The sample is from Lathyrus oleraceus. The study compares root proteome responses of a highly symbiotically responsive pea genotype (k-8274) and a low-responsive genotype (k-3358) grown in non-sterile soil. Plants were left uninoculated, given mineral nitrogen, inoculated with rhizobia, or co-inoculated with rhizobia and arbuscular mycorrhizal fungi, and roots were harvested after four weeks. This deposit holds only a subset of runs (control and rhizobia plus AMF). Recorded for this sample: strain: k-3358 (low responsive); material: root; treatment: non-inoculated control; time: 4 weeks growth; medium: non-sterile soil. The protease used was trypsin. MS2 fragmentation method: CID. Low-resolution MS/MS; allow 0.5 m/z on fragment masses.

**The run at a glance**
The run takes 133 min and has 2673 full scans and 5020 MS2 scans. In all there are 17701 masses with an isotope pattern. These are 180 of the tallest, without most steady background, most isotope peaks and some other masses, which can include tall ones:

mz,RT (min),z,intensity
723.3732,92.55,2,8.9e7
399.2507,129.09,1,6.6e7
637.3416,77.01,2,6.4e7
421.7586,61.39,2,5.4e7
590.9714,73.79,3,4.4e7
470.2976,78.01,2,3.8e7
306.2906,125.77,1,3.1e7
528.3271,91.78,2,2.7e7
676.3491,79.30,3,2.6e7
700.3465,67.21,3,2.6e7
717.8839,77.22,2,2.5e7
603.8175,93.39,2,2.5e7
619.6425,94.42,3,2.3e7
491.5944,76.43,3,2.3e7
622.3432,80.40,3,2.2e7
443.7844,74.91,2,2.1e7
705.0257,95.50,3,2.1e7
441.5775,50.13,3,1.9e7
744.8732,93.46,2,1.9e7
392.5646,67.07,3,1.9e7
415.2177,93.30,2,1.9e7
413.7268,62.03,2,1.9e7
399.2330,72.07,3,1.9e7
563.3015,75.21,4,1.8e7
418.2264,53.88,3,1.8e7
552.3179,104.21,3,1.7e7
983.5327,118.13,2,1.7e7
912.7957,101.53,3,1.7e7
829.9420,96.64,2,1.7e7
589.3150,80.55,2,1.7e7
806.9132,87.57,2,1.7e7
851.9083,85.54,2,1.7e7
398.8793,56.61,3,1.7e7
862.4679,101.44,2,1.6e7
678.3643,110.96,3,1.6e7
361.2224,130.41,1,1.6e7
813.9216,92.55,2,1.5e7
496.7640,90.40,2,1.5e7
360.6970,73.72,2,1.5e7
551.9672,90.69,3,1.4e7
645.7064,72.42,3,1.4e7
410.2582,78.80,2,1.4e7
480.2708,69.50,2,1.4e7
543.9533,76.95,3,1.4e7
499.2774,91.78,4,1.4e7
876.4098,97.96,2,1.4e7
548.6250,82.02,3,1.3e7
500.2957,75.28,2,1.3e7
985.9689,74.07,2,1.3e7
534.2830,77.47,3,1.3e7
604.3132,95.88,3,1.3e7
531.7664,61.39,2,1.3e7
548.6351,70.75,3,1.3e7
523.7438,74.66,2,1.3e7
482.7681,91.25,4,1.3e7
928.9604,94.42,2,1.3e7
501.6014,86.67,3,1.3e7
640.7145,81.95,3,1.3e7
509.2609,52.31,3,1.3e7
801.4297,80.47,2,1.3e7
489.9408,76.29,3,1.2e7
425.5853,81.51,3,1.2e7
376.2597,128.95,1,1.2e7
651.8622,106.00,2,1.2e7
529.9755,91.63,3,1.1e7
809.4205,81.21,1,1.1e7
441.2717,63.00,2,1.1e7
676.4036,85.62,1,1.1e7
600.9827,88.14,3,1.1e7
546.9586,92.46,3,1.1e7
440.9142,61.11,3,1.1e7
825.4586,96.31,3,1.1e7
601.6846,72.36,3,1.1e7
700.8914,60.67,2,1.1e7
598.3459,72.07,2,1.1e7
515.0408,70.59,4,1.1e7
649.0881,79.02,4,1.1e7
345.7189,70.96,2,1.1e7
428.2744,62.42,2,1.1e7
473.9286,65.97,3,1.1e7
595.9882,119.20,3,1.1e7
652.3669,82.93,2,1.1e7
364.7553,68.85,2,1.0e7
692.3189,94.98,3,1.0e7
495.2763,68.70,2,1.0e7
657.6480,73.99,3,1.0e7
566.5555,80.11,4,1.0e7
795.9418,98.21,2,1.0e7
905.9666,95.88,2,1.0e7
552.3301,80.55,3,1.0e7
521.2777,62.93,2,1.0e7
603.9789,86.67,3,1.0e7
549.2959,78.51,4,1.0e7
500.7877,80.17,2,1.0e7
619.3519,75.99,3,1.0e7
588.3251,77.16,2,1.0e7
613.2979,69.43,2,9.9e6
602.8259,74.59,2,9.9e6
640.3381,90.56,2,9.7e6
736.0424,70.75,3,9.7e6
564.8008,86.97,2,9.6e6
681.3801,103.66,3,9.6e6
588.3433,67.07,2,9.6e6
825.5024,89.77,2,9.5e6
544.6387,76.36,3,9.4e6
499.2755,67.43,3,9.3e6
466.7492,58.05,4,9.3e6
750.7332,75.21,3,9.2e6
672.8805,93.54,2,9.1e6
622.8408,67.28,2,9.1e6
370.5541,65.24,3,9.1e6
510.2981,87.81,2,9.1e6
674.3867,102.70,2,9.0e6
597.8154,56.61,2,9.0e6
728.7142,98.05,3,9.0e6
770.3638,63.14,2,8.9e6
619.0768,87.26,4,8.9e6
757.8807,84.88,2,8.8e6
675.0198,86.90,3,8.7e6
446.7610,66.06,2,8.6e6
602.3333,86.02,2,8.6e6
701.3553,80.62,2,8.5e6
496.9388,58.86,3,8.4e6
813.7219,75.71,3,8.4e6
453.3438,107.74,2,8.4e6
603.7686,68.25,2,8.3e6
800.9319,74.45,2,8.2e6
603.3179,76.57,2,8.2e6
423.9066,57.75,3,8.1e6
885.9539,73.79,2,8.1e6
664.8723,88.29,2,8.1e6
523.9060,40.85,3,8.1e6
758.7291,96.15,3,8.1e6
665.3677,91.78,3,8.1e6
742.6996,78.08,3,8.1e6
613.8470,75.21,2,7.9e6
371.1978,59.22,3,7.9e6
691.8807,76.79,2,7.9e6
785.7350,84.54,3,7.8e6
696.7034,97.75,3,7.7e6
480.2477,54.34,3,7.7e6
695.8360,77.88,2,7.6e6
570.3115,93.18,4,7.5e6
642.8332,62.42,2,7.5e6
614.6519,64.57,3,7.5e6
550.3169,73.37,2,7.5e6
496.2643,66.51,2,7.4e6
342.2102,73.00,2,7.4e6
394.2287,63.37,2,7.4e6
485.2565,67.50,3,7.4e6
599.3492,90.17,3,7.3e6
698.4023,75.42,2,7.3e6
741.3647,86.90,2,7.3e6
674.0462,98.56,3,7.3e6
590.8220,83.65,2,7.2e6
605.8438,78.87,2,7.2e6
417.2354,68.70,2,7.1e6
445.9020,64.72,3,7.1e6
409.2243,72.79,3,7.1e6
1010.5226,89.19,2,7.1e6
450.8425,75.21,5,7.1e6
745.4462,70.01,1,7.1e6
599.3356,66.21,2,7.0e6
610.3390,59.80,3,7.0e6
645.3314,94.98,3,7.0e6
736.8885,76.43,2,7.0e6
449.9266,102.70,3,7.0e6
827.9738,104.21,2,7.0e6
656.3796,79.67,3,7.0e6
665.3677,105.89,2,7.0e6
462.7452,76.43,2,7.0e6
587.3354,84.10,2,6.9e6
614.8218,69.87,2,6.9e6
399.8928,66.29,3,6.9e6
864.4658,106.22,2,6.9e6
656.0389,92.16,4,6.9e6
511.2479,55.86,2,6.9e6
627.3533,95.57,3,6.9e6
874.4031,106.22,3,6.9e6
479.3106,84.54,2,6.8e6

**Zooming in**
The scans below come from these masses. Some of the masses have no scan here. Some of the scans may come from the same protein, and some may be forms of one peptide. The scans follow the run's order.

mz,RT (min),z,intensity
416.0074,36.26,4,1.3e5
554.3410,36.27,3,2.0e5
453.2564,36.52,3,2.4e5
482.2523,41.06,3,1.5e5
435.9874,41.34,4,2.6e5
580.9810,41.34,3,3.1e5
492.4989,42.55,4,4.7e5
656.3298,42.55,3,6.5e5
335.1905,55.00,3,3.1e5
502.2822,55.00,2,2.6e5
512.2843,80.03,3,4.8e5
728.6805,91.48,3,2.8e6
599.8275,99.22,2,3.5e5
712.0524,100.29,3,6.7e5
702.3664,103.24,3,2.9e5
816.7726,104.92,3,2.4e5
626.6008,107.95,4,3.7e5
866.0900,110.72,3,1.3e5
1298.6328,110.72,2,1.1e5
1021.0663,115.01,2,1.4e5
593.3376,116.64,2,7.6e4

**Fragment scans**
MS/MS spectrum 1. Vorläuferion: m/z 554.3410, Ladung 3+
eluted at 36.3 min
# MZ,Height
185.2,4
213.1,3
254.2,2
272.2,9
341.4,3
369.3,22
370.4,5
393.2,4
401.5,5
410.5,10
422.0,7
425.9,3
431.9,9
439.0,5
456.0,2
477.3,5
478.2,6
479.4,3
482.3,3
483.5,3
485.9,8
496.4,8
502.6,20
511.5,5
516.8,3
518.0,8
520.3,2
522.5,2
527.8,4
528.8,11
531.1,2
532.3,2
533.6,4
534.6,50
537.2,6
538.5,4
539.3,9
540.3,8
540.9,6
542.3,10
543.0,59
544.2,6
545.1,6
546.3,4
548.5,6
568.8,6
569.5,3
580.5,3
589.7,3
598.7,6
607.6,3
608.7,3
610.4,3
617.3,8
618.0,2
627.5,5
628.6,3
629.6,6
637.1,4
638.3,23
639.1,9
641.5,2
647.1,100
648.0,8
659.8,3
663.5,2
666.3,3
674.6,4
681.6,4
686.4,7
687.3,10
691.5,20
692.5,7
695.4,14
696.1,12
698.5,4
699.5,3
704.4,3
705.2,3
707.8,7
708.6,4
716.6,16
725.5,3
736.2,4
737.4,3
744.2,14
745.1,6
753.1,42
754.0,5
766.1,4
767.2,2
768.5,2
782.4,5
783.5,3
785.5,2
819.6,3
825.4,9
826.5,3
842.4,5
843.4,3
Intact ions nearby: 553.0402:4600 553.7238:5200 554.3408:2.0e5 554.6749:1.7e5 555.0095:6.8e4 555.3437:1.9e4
Annotated peaks:
272.2	y2
369.3	b3
370.4	b3 isotope
410.5	b7²⁺
431.9	y12³⁺
518.0	b10²⁺
539.3	y4-NH3
617.3	b12²⁺
627.5	y5
628.6	y5 isotope
647.1	y12²⁺
691.5	b6
692.5	b6 isotope
695.4	b13²⁺
698.5	y6
744.2	b14²⁺
785.5	y7
819.6	b7
825.4	y8-NH3
826.5	y8-NH3 isotope
842.4	y8
843.4	y8 isotope
Possible peptides:
#1 IVRPPKKGSAAQRPR (99%)
From: 40S ribosomal protein S7 (KIW84_011020, A0A9D4YMG3)

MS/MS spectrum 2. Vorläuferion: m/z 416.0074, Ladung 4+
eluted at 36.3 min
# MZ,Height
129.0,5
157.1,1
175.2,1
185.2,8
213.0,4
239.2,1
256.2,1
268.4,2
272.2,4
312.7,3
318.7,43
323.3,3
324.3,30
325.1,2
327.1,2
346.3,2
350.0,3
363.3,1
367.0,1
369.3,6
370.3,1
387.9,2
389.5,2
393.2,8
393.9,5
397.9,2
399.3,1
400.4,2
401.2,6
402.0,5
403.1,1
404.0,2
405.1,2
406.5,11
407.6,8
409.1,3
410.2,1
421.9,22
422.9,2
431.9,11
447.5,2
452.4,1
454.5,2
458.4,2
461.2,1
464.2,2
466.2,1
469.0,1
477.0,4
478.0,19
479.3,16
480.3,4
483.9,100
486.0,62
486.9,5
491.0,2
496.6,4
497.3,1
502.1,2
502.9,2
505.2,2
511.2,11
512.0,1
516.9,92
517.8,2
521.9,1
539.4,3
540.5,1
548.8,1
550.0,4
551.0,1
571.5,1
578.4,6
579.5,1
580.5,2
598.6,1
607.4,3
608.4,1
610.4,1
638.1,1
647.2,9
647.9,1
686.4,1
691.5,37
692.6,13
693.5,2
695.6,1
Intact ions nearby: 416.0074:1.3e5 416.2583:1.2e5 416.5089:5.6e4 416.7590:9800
The same neutral mass as scan 1, in a different charge state and at about the same time. Shared peaks include that scan's b3, b6, y2, y12²⁺ and y12³⁺.
Annotated peaks:
272.2	y2
324.3	y9³⁺
369.3	b3
370.3	b3 isotope
393.2	y7²⁺
421.9	y8²⁺
431.9	y12³⁺
483.9	y13³⁺
486.0	y9²⁺
516.9	y14³⁺
550.0	y10²⁺
647.2	y12²⁺
691.5	b6
692.6	b6 isotope
Possible peptides:
#1 IVRPPKKGSAAQRPR (99%)
From: 40S ribosomal protein S7 (KIW84_011020, A0A9D4YMG3)

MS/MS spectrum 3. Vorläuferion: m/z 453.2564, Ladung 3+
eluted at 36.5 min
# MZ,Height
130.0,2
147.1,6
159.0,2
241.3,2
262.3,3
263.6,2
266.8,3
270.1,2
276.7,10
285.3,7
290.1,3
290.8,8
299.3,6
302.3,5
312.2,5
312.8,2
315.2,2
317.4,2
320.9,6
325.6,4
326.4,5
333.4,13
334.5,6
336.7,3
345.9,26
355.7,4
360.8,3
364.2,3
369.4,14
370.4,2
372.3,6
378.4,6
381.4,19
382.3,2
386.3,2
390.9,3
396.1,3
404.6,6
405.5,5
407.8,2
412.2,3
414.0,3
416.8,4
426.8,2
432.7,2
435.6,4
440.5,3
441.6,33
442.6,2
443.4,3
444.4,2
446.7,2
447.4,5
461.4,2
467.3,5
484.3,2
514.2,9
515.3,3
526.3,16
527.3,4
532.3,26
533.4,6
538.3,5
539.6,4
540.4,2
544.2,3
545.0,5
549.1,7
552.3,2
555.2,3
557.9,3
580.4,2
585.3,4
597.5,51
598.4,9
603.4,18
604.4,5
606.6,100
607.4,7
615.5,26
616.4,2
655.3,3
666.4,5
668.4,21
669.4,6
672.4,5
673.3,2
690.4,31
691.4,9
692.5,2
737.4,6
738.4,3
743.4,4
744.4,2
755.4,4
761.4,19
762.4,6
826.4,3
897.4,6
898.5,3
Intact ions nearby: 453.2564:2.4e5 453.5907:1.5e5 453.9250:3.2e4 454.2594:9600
Annotated peaks:
147.1	y1
333.4	y3
345.9	y7²⁺
369.4	b8-H2O²⁺
381.4	y8²⁺
416.8	y9²⁺
461.4	y4
514.2	y5-H2O
526.3	b5
527.3	b5 isotope
532.3	y5
533.4	y5 isotope
585.3	y6-H2O
597.5	b6 or b13-H2O²⁺
603.4	y6
604.4	y6 isotope
606.6	b13²⁺
668.4	b7
669.4	b7 isotope
690.4	y7
691.4	y7 isotope
755.4	b8
761.4	y8
762.4	y8 isotope
897.4	b10
898.5	b10 isotope
Possible peptides:
#1 LRGQAAASAAKADK (99%)
From: 60S ribosomal protein L8-3 (KIW84_033644, A0A9D4XWB9)

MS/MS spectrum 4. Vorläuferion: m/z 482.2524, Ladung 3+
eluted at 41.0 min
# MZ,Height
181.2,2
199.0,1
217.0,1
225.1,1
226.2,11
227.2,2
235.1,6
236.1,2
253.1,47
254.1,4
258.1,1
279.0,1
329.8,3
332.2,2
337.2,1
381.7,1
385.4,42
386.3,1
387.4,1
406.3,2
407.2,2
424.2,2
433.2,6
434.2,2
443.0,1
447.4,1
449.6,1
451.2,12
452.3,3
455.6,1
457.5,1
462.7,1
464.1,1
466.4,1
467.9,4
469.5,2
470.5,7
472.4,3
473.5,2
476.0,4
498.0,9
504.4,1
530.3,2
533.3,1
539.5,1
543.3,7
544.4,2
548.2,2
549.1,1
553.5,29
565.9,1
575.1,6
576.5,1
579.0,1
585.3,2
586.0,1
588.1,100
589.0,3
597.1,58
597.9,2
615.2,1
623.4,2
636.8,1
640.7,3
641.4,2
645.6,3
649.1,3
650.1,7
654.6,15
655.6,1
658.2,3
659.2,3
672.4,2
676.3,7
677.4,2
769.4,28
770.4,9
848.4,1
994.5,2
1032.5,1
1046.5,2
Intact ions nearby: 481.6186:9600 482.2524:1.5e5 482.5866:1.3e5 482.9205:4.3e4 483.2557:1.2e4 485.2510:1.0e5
Annotated peaks:
226.2	b4²⁺ or b6³⁺
235.1	b2-H2O
253.1	b2
385.4	y7²⁺
433.2	b4-H2O
434.2	b4-H2O isotope
451.2	b4
452.3	b4 isotope
498.0	y9²⁺
530.3	b5-H2O
543.3	y5
544.4	y5 isotope
548.2	b5
549.1	b5 isotope
585.3	b11²⁺
588.1	y11-H2O²⁺
597.1	y11²⁺
654.6	y12²⁺
672.4	y6
676.3	b6
677.4	b6 isotope
769.4	y7
770.4	y7 isotope
994.5	y9
Possible peptides:
#1 HDPTPKPEAPVEK (99%)
From: 60S ribosomal protein L6 (KIW84_052090, A0A9D4WR70)

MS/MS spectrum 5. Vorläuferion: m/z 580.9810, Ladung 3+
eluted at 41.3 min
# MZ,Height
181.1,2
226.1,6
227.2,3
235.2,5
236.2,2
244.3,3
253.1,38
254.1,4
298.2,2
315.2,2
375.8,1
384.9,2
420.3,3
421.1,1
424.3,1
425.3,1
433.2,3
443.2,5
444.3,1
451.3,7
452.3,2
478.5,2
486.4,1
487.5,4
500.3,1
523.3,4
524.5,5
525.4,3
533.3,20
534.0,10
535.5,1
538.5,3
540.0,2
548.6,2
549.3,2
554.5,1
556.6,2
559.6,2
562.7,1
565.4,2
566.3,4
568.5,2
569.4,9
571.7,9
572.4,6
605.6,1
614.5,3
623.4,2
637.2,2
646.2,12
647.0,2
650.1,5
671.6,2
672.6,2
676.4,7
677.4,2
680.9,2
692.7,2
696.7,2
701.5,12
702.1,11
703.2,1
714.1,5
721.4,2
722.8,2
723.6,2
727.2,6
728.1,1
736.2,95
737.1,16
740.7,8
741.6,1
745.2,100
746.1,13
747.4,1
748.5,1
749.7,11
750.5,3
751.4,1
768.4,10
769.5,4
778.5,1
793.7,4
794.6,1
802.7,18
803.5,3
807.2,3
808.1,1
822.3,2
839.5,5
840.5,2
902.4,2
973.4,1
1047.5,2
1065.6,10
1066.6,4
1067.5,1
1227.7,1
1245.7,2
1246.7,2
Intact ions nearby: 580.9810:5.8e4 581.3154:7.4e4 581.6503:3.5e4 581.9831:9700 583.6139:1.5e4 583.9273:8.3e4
Relative to scan 4, this peptide measures about 296.19 Da heavier. The peaks in common include scan 4's b2, b4 and b6. Shifted by that mass, divided by the ion's charge: that scan's y5 to 839.5 (y8 here), y7 to 1065.6 (y10 here), y7²⁺ to 533.3 (y10²⁺ here), y9²⁺ to 646.2 (y12²⁺ here), y11²⁺ to 745.2 (y14²⁺ here).
Annotated peaks:
244.3	y2
253.1	b2
298.2	y3-NH3
315.2	y3
420.3	y8²⁺
433.2	b4-H2O
451.3	b4
452.3	b4 isotope
487.5	b9²⁺
533.3	y10²⁺
572.4	y5
646.2	y12²⁺
676.4	b6
677.4	b6 isotope
714.1	b13²⁺
736.2	y14-H2O²⁺
740.7	b14-H2O²⁺
745.2	y14²⁺
749.7	b14²⁺
768.4	y7
769.5	y7 isotope
802.7	y15²⁺
839.5	y8
840.5	y8 isotope
1065.6	y10
1066.6	y10 isotope
Possible peptides:
#1 HDPTPKPEAPVEKAPK (99%)
From: 60S ribosomal protein L6 (KIW84_052090, A0A9D4WR70)

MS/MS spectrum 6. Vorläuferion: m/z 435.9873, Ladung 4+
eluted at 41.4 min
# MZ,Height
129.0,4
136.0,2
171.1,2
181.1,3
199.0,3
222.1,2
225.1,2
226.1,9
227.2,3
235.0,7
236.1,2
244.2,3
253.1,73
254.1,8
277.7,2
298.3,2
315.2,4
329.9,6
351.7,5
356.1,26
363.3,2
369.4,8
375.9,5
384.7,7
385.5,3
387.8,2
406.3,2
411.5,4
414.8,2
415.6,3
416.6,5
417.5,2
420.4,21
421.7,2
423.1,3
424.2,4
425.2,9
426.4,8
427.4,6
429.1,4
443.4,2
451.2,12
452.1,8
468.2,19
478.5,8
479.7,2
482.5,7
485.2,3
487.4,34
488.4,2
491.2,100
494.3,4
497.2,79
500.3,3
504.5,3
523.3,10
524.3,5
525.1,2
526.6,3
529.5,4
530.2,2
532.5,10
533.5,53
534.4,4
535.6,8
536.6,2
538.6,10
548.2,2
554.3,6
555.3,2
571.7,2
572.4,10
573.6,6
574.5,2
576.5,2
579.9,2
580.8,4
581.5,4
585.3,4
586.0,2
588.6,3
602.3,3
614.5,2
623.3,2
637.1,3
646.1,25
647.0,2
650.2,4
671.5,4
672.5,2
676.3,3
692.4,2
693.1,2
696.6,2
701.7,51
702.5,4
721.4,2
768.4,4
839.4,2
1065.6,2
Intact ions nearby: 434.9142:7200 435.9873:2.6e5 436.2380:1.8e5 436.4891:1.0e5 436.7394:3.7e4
The same neutral mass as scan 5, in a different charge state and at about the same time. The peaks in common include that scan's y3, y5, y7, y8, y8²⁺, y10, y10²⁺ and y12²⁺.
Annotated peaks:
226.1	b4²⁺ or y2-H2O
244.2	y2
253.1	b2
315.2	y3
356.1	y10³⁺
420.4	y8²⁺
425.2	y4-H2O or y12-H2O³⁺
451.2	b4
478.5	b9-H2O²⁺
487.4	b9²⁺
491.2	y14-H2O³⁺
497.2	y14³⁺
532.5	b15³⁺
533.5	y10²⁺
548.2	b5
572.4	y5
646.1	y12²⁺
671.5	y6
672.5	y6 isotope
676.3	b6
768.4	y7
839.4	y8
1065.6	y10
Possible peptides:
#1 HDPTPKPEAPVEKAPK (99%)
From: 60S ribosomal protein L6 (KIW84_052090, A0A9D4WR70)

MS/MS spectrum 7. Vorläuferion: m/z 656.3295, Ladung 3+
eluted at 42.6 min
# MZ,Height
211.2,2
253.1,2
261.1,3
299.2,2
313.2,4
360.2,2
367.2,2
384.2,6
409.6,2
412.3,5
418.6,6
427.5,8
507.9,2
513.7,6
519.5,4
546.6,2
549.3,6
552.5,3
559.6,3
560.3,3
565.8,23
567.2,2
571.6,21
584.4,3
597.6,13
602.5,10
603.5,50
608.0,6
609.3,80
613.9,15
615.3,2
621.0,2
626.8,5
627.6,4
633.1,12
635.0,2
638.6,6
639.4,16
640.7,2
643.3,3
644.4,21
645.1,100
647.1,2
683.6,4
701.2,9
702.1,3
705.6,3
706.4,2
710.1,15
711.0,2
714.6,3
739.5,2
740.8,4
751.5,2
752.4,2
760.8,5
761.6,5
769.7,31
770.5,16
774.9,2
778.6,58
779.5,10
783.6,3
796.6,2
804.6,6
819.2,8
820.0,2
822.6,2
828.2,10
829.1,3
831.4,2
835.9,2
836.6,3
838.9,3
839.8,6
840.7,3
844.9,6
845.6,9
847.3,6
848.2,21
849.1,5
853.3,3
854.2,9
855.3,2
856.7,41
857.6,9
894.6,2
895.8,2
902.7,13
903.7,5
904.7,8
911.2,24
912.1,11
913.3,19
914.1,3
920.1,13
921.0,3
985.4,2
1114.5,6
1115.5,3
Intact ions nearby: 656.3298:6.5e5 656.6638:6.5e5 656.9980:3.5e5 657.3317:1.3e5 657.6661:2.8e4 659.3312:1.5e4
Annotated peaks:
261.1	y2
313.2	b4
412.3	b5
427.5	y7²⁺
549.3	b6
571.6	y15³⁺
584.4	y5-H2O
602.5	y5
609.3	y10²⁺ or y16³⁺
683.6	b13²⁺
710.1	y12²⁺
739.5	y6
769.7	y13-H2O²⁺ or y13-NH3²⁺
778.6	y13²⁺
822.6	b9
828.2	y14²⁺
854.2	b16²⁺
856.7	y15²⁺
911.2	b17²⁺
913.3	y16²⁺
985.4	b10
1114.5	b11
1115.5	b11 isotope
Possible peptides:
#1 AALGVHDSAYENHNKVNK (99%)
From: Asparagine synthetase, root [glutamine-hydrolyzing] (AS2, P19252)

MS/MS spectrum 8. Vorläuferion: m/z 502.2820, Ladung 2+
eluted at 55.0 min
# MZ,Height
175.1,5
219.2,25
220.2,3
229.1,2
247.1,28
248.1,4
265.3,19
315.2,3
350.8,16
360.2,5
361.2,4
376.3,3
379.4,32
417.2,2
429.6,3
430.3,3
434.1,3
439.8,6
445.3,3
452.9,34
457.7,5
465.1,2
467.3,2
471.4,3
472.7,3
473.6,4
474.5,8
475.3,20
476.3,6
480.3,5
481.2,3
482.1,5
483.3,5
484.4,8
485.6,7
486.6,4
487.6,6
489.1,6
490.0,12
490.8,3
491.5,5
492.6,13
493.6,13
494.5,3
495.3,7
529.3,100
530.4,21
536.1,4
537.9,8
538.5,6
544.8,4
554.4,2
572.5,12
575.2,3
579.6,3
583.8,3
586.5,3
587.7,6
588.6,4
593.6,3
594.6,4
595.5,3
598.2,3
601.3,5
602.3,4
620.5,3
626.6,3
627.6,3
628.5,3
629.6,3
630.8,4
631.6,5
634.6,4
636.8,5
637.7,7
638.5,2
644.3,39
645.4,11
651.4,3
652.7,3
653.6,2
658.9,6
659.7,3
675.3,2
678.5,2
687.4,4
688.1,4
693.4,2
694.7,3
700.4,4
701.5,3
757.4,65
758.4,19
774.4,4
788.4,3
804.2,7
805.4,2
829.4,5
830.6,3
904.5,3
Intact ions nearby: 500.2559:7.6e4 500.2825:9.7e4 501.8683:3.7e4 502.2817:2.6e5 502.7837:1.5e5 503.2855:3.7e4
Annotated peaks:
175.1	y1
219.2	a2
229.1	b2-H2O
247.1	b2
265.3	y4²⁺
350.8	b6²⁺
360.2	b3
379.4	y6²⁺
452.9	y7²⁺
475.3	b4
476.3	b4 isotope
493.6	prec-H2O²⁺
529.3	y4
530.4	y4 isotope
554.4	b5-H2O
644.3	y5
645.4	y5 isotope
700.4	b6
757.4	y6
758.4	y6 isotope
829.4	b7
904.5	y7
Possible peptides:
#1 VFLDPKER (99%)
From: 40S ribosomal protein S7 (KIW84_011020, A0A9D4YMG3)

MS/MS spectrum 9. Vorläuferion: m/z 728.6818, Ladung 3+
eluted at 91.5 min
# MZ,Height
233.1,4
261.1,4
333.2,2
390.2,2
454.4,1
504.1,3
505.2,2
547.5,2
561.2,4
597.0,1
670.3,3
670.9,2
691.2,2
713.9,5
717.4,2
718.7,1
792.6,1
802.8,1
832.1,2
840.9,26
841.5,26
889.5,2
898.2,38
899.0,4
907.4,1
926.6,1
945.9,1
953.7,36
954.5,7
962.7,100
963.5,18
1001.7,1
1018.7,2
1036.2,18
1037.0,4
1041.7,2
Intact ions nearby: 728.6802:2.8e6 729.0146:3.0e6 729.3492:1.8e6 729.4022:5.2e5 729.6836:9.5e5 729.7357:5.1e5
Annotated peaks:
233.1	a2
261.1	b2
333.2	y3
504.1	b4
561.2	y15³⁺
670.3	y12²⁺
691.2	y18³⁺
717.4	b12²⁺
840.9	y15²⁺
898.2	y16²⁺
953.7	y17-H2O²⁺ or y17-NH3²⁺
962.7	y17²⁺
1036.2	y18²⁺
Possible peptides:
#1 IFENPEDFVADRFVGDGEK (99%)
From: Allene oxide synthase (KIW84_075585, A0A9D4VU40)

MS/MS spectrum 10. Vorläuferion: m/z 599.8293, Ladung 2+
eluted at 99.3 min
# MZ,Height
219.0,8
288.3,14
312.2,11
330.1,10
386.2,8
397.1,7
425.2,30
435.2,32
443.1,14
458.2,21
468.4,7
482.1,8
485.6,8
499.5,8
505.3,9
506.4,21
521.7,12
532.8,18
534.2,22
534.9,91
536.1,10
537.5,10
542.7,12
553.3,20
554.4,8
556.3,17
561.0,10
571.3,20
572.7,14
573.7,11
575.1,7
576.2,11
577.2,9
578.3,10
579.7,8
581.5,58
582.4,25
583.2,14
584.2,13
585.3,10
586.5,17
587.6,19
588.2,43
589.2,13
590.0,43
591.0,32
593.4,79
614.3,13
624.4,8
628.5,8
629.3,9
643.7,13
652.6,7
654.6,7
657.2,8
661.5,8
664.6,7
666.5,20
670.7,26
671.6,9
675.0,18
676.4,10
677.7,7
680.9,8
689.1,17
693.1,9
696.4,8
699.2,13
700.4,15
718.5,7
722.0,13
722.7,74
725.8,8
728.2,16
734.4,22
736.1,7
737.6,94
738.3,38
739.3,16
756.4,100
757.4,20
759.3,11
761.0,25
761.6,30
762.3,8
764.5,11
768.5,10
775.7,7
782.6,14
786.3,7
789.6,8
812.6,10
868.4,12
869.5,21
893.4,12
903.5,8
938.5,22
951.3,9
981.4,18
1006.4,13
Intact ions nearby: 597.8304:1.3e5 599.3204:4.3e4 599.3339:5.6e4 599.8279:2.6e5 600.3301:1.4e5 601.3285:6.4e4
Annotated peaks:
288.3	y2 or y5-H2O²⁺
312.2	b3-H2O
330.1	b3
425.2	b4-H2O
435.2	y3
443.1	b4
506.4	y4
593.4	y5
756.4	y6
757.4	y6 isotope
764.5	b7
869.5	y7
Possible peptides:
#1 ESLLYSAFLR (99%)
From: ABC transporter G member 36 (KIW84_046023, A0A9D4XLZ6)

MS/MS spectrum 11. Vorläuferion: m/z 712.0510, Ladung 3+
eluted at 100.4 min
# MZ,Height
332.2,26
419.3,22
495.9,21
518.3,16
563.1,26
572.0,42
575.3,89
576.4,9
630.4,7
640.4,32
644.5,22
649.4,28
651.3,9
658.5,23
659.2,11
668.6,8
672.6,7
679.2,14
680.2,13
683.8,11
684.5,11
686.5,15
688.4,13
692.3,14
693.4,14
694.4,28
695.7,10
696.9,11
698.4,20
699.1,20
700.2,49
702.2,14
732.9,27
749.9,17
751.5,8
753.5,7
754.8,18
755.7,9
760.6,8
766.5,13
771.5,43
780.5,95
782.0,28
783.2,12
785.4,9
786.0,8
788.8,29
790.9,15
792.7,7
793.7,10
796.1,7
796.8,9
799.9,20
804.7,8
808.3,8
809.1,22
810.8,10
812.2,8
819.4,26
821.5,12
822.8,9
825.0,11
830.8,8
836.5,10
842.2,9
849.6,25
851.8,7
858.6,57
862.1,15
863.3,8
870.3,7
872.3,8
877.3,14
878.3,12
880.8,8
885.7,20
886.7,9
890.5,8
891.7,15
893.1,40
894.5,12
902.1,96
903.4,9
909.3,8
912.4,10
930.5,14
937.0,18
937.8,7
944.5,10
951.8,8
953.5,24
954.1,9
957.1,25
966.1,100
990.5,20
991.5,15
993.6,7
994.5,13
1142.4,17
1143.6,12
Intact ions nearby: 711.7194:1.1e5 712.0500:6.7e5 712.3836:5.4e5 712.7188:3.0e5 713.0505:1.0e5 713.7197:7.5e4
Annotated peaks:
332.2	y4
419.3	y5
518.3	y6
575.3	y7
576.4	y7 isotope
658.5	b13²⁺
771.5	b15-H2O²⁺
780.5	b15²⁺
809.1	b16²⁺
819.4	y9
830.8	y17²⁺
858.6	b17²⁺
890.5	y10
893.1	b18-H2O²⁺
902.1	b18²⁺
930.5	b19²⁺
953.5	y20²⁺
966.1	b20²⁺
Possible peptides:
#1 EVTGSFRPGVLTALMGVSGAGK (99%)
From: ABC transporter G member 36 (KIW84_046023, A0A9D4XLZ6)

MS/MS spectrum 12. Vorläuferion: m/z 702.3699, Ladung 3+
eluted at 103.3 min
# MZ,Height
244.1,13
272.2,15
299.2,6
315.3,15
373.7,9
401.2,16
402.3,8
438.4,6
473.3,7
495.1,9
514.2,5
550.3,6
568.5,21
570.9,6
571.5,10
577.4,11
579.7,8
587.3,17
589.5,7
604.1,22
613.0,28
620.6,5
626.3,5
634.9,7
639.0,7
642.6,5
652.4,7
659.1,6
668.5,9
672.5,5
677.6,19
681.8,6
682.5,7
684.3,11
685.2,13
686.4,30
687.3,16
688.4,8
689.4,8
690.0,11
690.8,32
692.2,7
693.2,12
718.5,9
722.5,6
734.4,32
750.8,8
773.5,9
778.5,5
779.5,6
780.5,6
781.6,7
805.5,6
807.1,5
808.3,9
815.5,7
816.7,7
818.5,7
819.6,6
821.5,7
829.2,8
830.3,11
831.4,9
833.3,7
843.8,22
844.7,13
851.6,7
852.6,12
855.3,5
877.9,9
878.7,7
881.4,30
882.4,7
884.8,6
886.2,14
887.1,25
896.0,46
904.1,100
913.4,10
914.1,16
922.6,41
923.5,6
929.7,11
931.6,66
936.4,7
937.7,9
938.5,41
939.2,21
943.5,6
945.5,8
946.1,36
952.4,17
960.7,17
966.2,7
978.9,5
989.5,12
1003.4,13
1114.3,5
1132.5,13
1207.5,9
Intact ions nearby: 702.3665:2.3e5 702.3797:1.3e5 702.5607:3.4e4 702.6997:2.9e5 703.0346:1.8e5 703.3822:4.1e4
Annotated peaks:
244.1	y2
299.2	b3
315.3	y3
402.3	y4
473.3	y5
550.3	y10²⁺
568.5	b10-H2O²⁺
577.4	b10²⁺
587.3	y6
604.1	b11-H2O²⁺
613.0	b11²⁺
677.6	b12-H2O²⁺
686.4	b12²⁺
734.4	y7
807.1	y14²⁺
852.6	b15²⁺
881.4	y8
882.4	y8 isotope
887.1	b16-H2O²⁺
896.0	b16²⁺
904.1	y16²⁺
922.6	b17-H2O²⁺
931.6	b17²⁺
952.4	y9
960.7	y17²⁺
989.5	y18²⁺ or b9-NH3
Possible peptides:
#1 QGLPPRDELFAFFNASAPK (90%)
From: glutathione transferase (KIW84_076608, A0A9D4VYI6)

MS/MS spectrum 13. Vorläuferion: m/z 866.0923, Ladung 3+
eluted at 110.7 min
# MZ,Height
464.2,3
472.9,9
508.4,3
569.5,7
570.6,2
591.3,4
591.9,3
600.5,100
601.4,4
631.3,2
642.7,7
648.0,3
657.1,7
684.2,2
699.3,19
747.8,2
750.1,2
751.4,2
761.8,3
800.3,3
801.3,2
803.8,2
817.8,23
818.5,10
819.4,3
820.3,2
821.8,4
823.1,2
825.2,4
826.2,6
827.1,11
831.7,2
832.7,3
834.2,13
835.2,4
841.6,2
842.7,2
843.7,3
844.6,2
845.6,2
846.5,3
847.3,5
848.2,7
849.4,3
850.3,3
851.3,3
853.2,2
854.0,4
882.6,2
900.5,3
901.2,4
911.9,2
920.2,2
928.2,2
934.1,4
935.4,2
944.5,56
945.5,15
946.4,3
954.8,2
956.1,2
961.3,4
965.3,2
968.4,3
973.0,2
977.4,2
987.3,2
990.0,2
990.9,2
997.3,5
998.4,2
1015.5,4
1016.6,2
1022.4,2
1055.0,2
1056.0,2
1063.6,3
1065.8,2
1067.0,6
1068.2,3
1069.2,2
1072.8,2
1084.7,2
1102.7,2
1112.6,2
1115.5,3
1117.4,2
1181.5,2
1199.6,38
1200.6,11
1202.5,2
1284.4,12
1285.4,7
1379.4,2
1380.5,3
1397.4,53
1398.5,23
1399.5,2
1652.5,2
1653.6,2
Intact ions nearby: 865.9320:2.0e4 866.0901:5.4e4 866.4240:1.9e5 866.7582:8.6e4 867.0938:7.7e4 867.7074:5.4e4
Annotated peaks:
472.9	y8²⁺
600.5	y11²⁺
699.3	b11²⁺
800.3	y15²⁺
817.8	b14-H2O²⁺
827.1	b14²⁺
834.2	b6
835.2	b6 isotope
847.3	y7
944.5	y8
945.5	y8 isotope
997.3	b7
1015.5	y9
1016.6	y9 isotope
1067.0	y19²⁺
1199.6	y11
1200.6	y11 isotope
1284.4	b10
1285.4	b10 isotope
1380.5	b11-NH3
1397.4	b11
1398.5	b11 isotope
Possible peptides:
#1 WYNPSWYSEAIPSAPYDPLALR (99%)
From: Asparagine synthetase, root [glutamine-hydrolyzing] (AS2, P19252)

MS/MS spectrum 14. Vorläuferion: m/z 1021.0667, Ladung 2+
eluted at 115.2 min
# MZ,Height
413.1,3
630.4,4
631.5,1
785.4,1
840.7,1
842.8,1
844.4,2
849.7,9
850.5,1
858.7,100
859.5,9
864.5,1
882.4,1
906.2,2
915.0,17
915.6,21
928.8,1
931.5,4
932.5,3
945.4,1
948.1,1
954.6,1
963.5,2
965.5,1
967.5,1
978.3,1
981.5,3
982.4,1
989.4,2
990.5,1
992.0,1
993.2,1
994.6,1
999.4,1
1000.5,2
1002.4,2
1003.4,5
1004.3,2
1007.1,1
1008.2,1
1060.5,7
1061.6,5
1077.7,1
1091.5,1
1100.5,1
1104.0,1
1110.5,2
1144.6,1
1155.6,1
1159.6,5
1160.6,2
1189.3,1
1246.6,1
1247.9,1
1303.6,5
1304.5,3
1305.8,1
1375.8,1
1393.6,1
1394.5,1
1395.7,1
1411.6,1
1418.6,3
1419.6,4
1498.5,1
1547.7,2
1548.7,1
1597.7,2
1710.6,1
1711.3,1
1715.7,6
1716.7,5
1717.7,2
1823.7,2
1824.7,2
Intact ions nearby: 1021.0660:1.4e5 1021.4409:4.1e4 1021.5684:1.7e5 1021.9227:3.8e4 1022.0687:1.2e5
Annotated peaks:
630.4	y5
631.5	y5 isotope
849.7	y16-H2O²⁺ or y16-NH3²⁺
858.7	y16²⁺
915.0	y17²⁺
931.5	y8
932.5	y8 isotope
963.5	b10-H2O
981.5	b10
982.4	b10 isotope
1060.5	y9
1061.6	y9 isotope
1159.6	y10
1160.6	y10 isotope
1303.6	y12
1304.5	y12 isotope
1418.6	y13
1715.7	y16
1716.7	y16 isotope
Possible peptides:
#1 VILPAEDGSVESTIWLLAK (99%)
From: Lipoxygenase (lox1:Ps:7, Q9FEQ3)

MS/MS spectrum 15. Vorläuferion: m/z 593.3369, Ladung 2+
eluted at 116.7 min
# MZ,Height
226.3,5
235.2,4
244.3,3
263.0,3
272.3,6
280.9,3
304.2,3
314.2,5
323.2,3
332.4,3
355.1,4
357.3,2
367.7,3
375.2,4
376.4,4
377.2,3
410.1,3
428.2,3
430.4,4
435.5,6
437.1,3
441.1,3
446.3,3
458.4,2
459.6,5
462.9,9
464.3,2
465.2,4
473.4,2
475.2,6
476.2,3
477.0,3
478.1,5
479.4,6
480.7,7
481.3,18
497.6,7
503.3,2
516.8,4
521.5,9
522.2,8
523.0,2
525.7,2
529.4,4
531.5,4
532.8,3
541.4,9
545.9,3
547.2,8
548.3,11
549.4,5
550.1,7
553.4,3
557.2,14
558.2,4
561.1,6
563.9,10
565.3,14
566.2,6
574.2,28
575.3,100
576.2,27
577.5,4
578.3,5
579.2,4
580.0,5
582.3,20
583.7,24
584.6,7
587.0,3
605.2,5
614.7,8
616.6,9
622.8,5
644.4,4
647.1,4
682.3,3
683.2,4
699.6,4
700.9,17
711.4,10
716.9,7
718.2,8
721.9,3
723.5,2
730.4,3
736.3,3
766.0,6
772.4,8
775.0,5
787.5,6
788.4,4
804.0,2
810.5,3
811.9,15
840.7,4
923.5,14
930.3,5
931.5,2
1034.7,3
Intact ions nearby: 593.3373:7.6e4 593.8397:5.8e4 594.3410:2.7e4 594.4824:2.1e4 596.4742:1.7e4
Annotated peaks:
235.2	a2
475.2	b4
565.3	y4-NH3
566.2	y4-NH3 isotope
582.3	y4
711.4	y5
810.5	y6
923.5	y7
Possible peptides:
#1 VYLVEFFLR (65%)
#2 something else (35%)
From: Allene oxide synthase (KIW84_075585, A0A9D4VU40), if the peptide is right

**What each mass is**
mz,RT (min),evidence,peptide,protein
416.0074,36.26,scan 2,IVRPPKKGSAAQRPR,40S ribosomal protein S7 (A0A9D4YMG3)
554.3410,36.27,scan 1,IVRPPKKGSAAQRPR,40S ribosomal protein S7 (A0A9D4YMG3)
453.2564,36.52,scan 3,LRGQAAASAAKADK,60S ribosomal protein L8-3 (A0A9D4XWB9)
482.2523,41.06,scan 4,HDPTPKPEAPVEK,60S ribosomal protein L6 (A0A9D4WR70)
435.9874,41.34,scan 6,HDPTPKPEAPVEKAPK,60S ribosomal protein L6 (A0A9D4WR70)
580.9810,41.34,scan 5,HDPTPKPEAPVEKAPK,60S ribosomal protein L6 (A0A9D4WR70)
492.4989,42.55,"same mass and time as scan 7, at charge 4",AALGVHDSAYENHNKVNK,AS2
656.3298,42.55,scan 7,AALGVHDSAYENHNKVNK,AS2
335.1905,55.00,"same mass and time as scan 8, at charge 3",VFLDPKER,40S ribosomal protein S7 (A0A9D4YMG3)
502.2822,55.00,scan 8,VFLDPKER,40S ribosomal protein S7 (A0A9D4YMG3)
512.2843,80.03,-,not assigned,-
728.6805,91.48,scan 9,IFENPEDFVADRFVGDGEK,Allene oxide synthase (A0A9D4VU40)
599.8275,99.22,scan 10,ESLLYSAFLR,ABC transporter G member 36 (A0A9D4XLZ6)
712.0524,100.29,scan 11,EVTGSFRPGVLTALMGVSGAGK,ABC transporter G member 36 (A0A9D4XLZ6)
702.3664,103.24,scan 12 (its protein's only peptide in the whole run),QGLPPRDELFAFFNASAPK,glutathione transferase (A0A9D4VYI6) (rests on one peptide)
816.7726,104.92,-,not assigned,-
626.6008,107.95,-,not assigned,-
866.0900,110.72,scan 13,WYNPSWYSEAIPSAPYDPLALR,AS2
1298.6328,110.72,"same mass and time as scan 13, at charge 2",WYNPSWYSEAIPSAPYDPLALR,AS2
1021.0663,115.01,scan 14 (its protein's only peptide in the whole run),VILPAEDGSVESTIWLLAK,lox1:Ps:7 (rests on one peptide)
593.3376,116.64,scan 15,VYLVEFFLR (uncertain),"Allene oxide synthase (A0A9D4VU40), if the peptide is right"

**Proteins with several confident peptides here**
- Scans 1, 2 and 8: 2 peptides of 40S ribosomal protein S7 (KIW84_011020, A0A9D4YMG3). These scans cover residues 121-135 and 173-180 of its 211 residues.
- Scans 4, 5 and 6: 2 peptides of 60S ribosomal protein L6 (KIW84_052090, A0A9D4WR70). These scans cover residues 56-71 of its 241 residues.
- Scans 7 and 13: 2 peptides of Asparagine synthetase, root [glutamine-hydrolyzing] (AS2, P19252). These scans cover residues 190-211 and 545-562 of its 583 residues.
- Scans 10 and 11: 2 peptides of ABC transporter G member 36 (KIW84_046023, A0A9D4XLZ6). These scans cover residues 907-928 and 981-990 of its 1480 residues.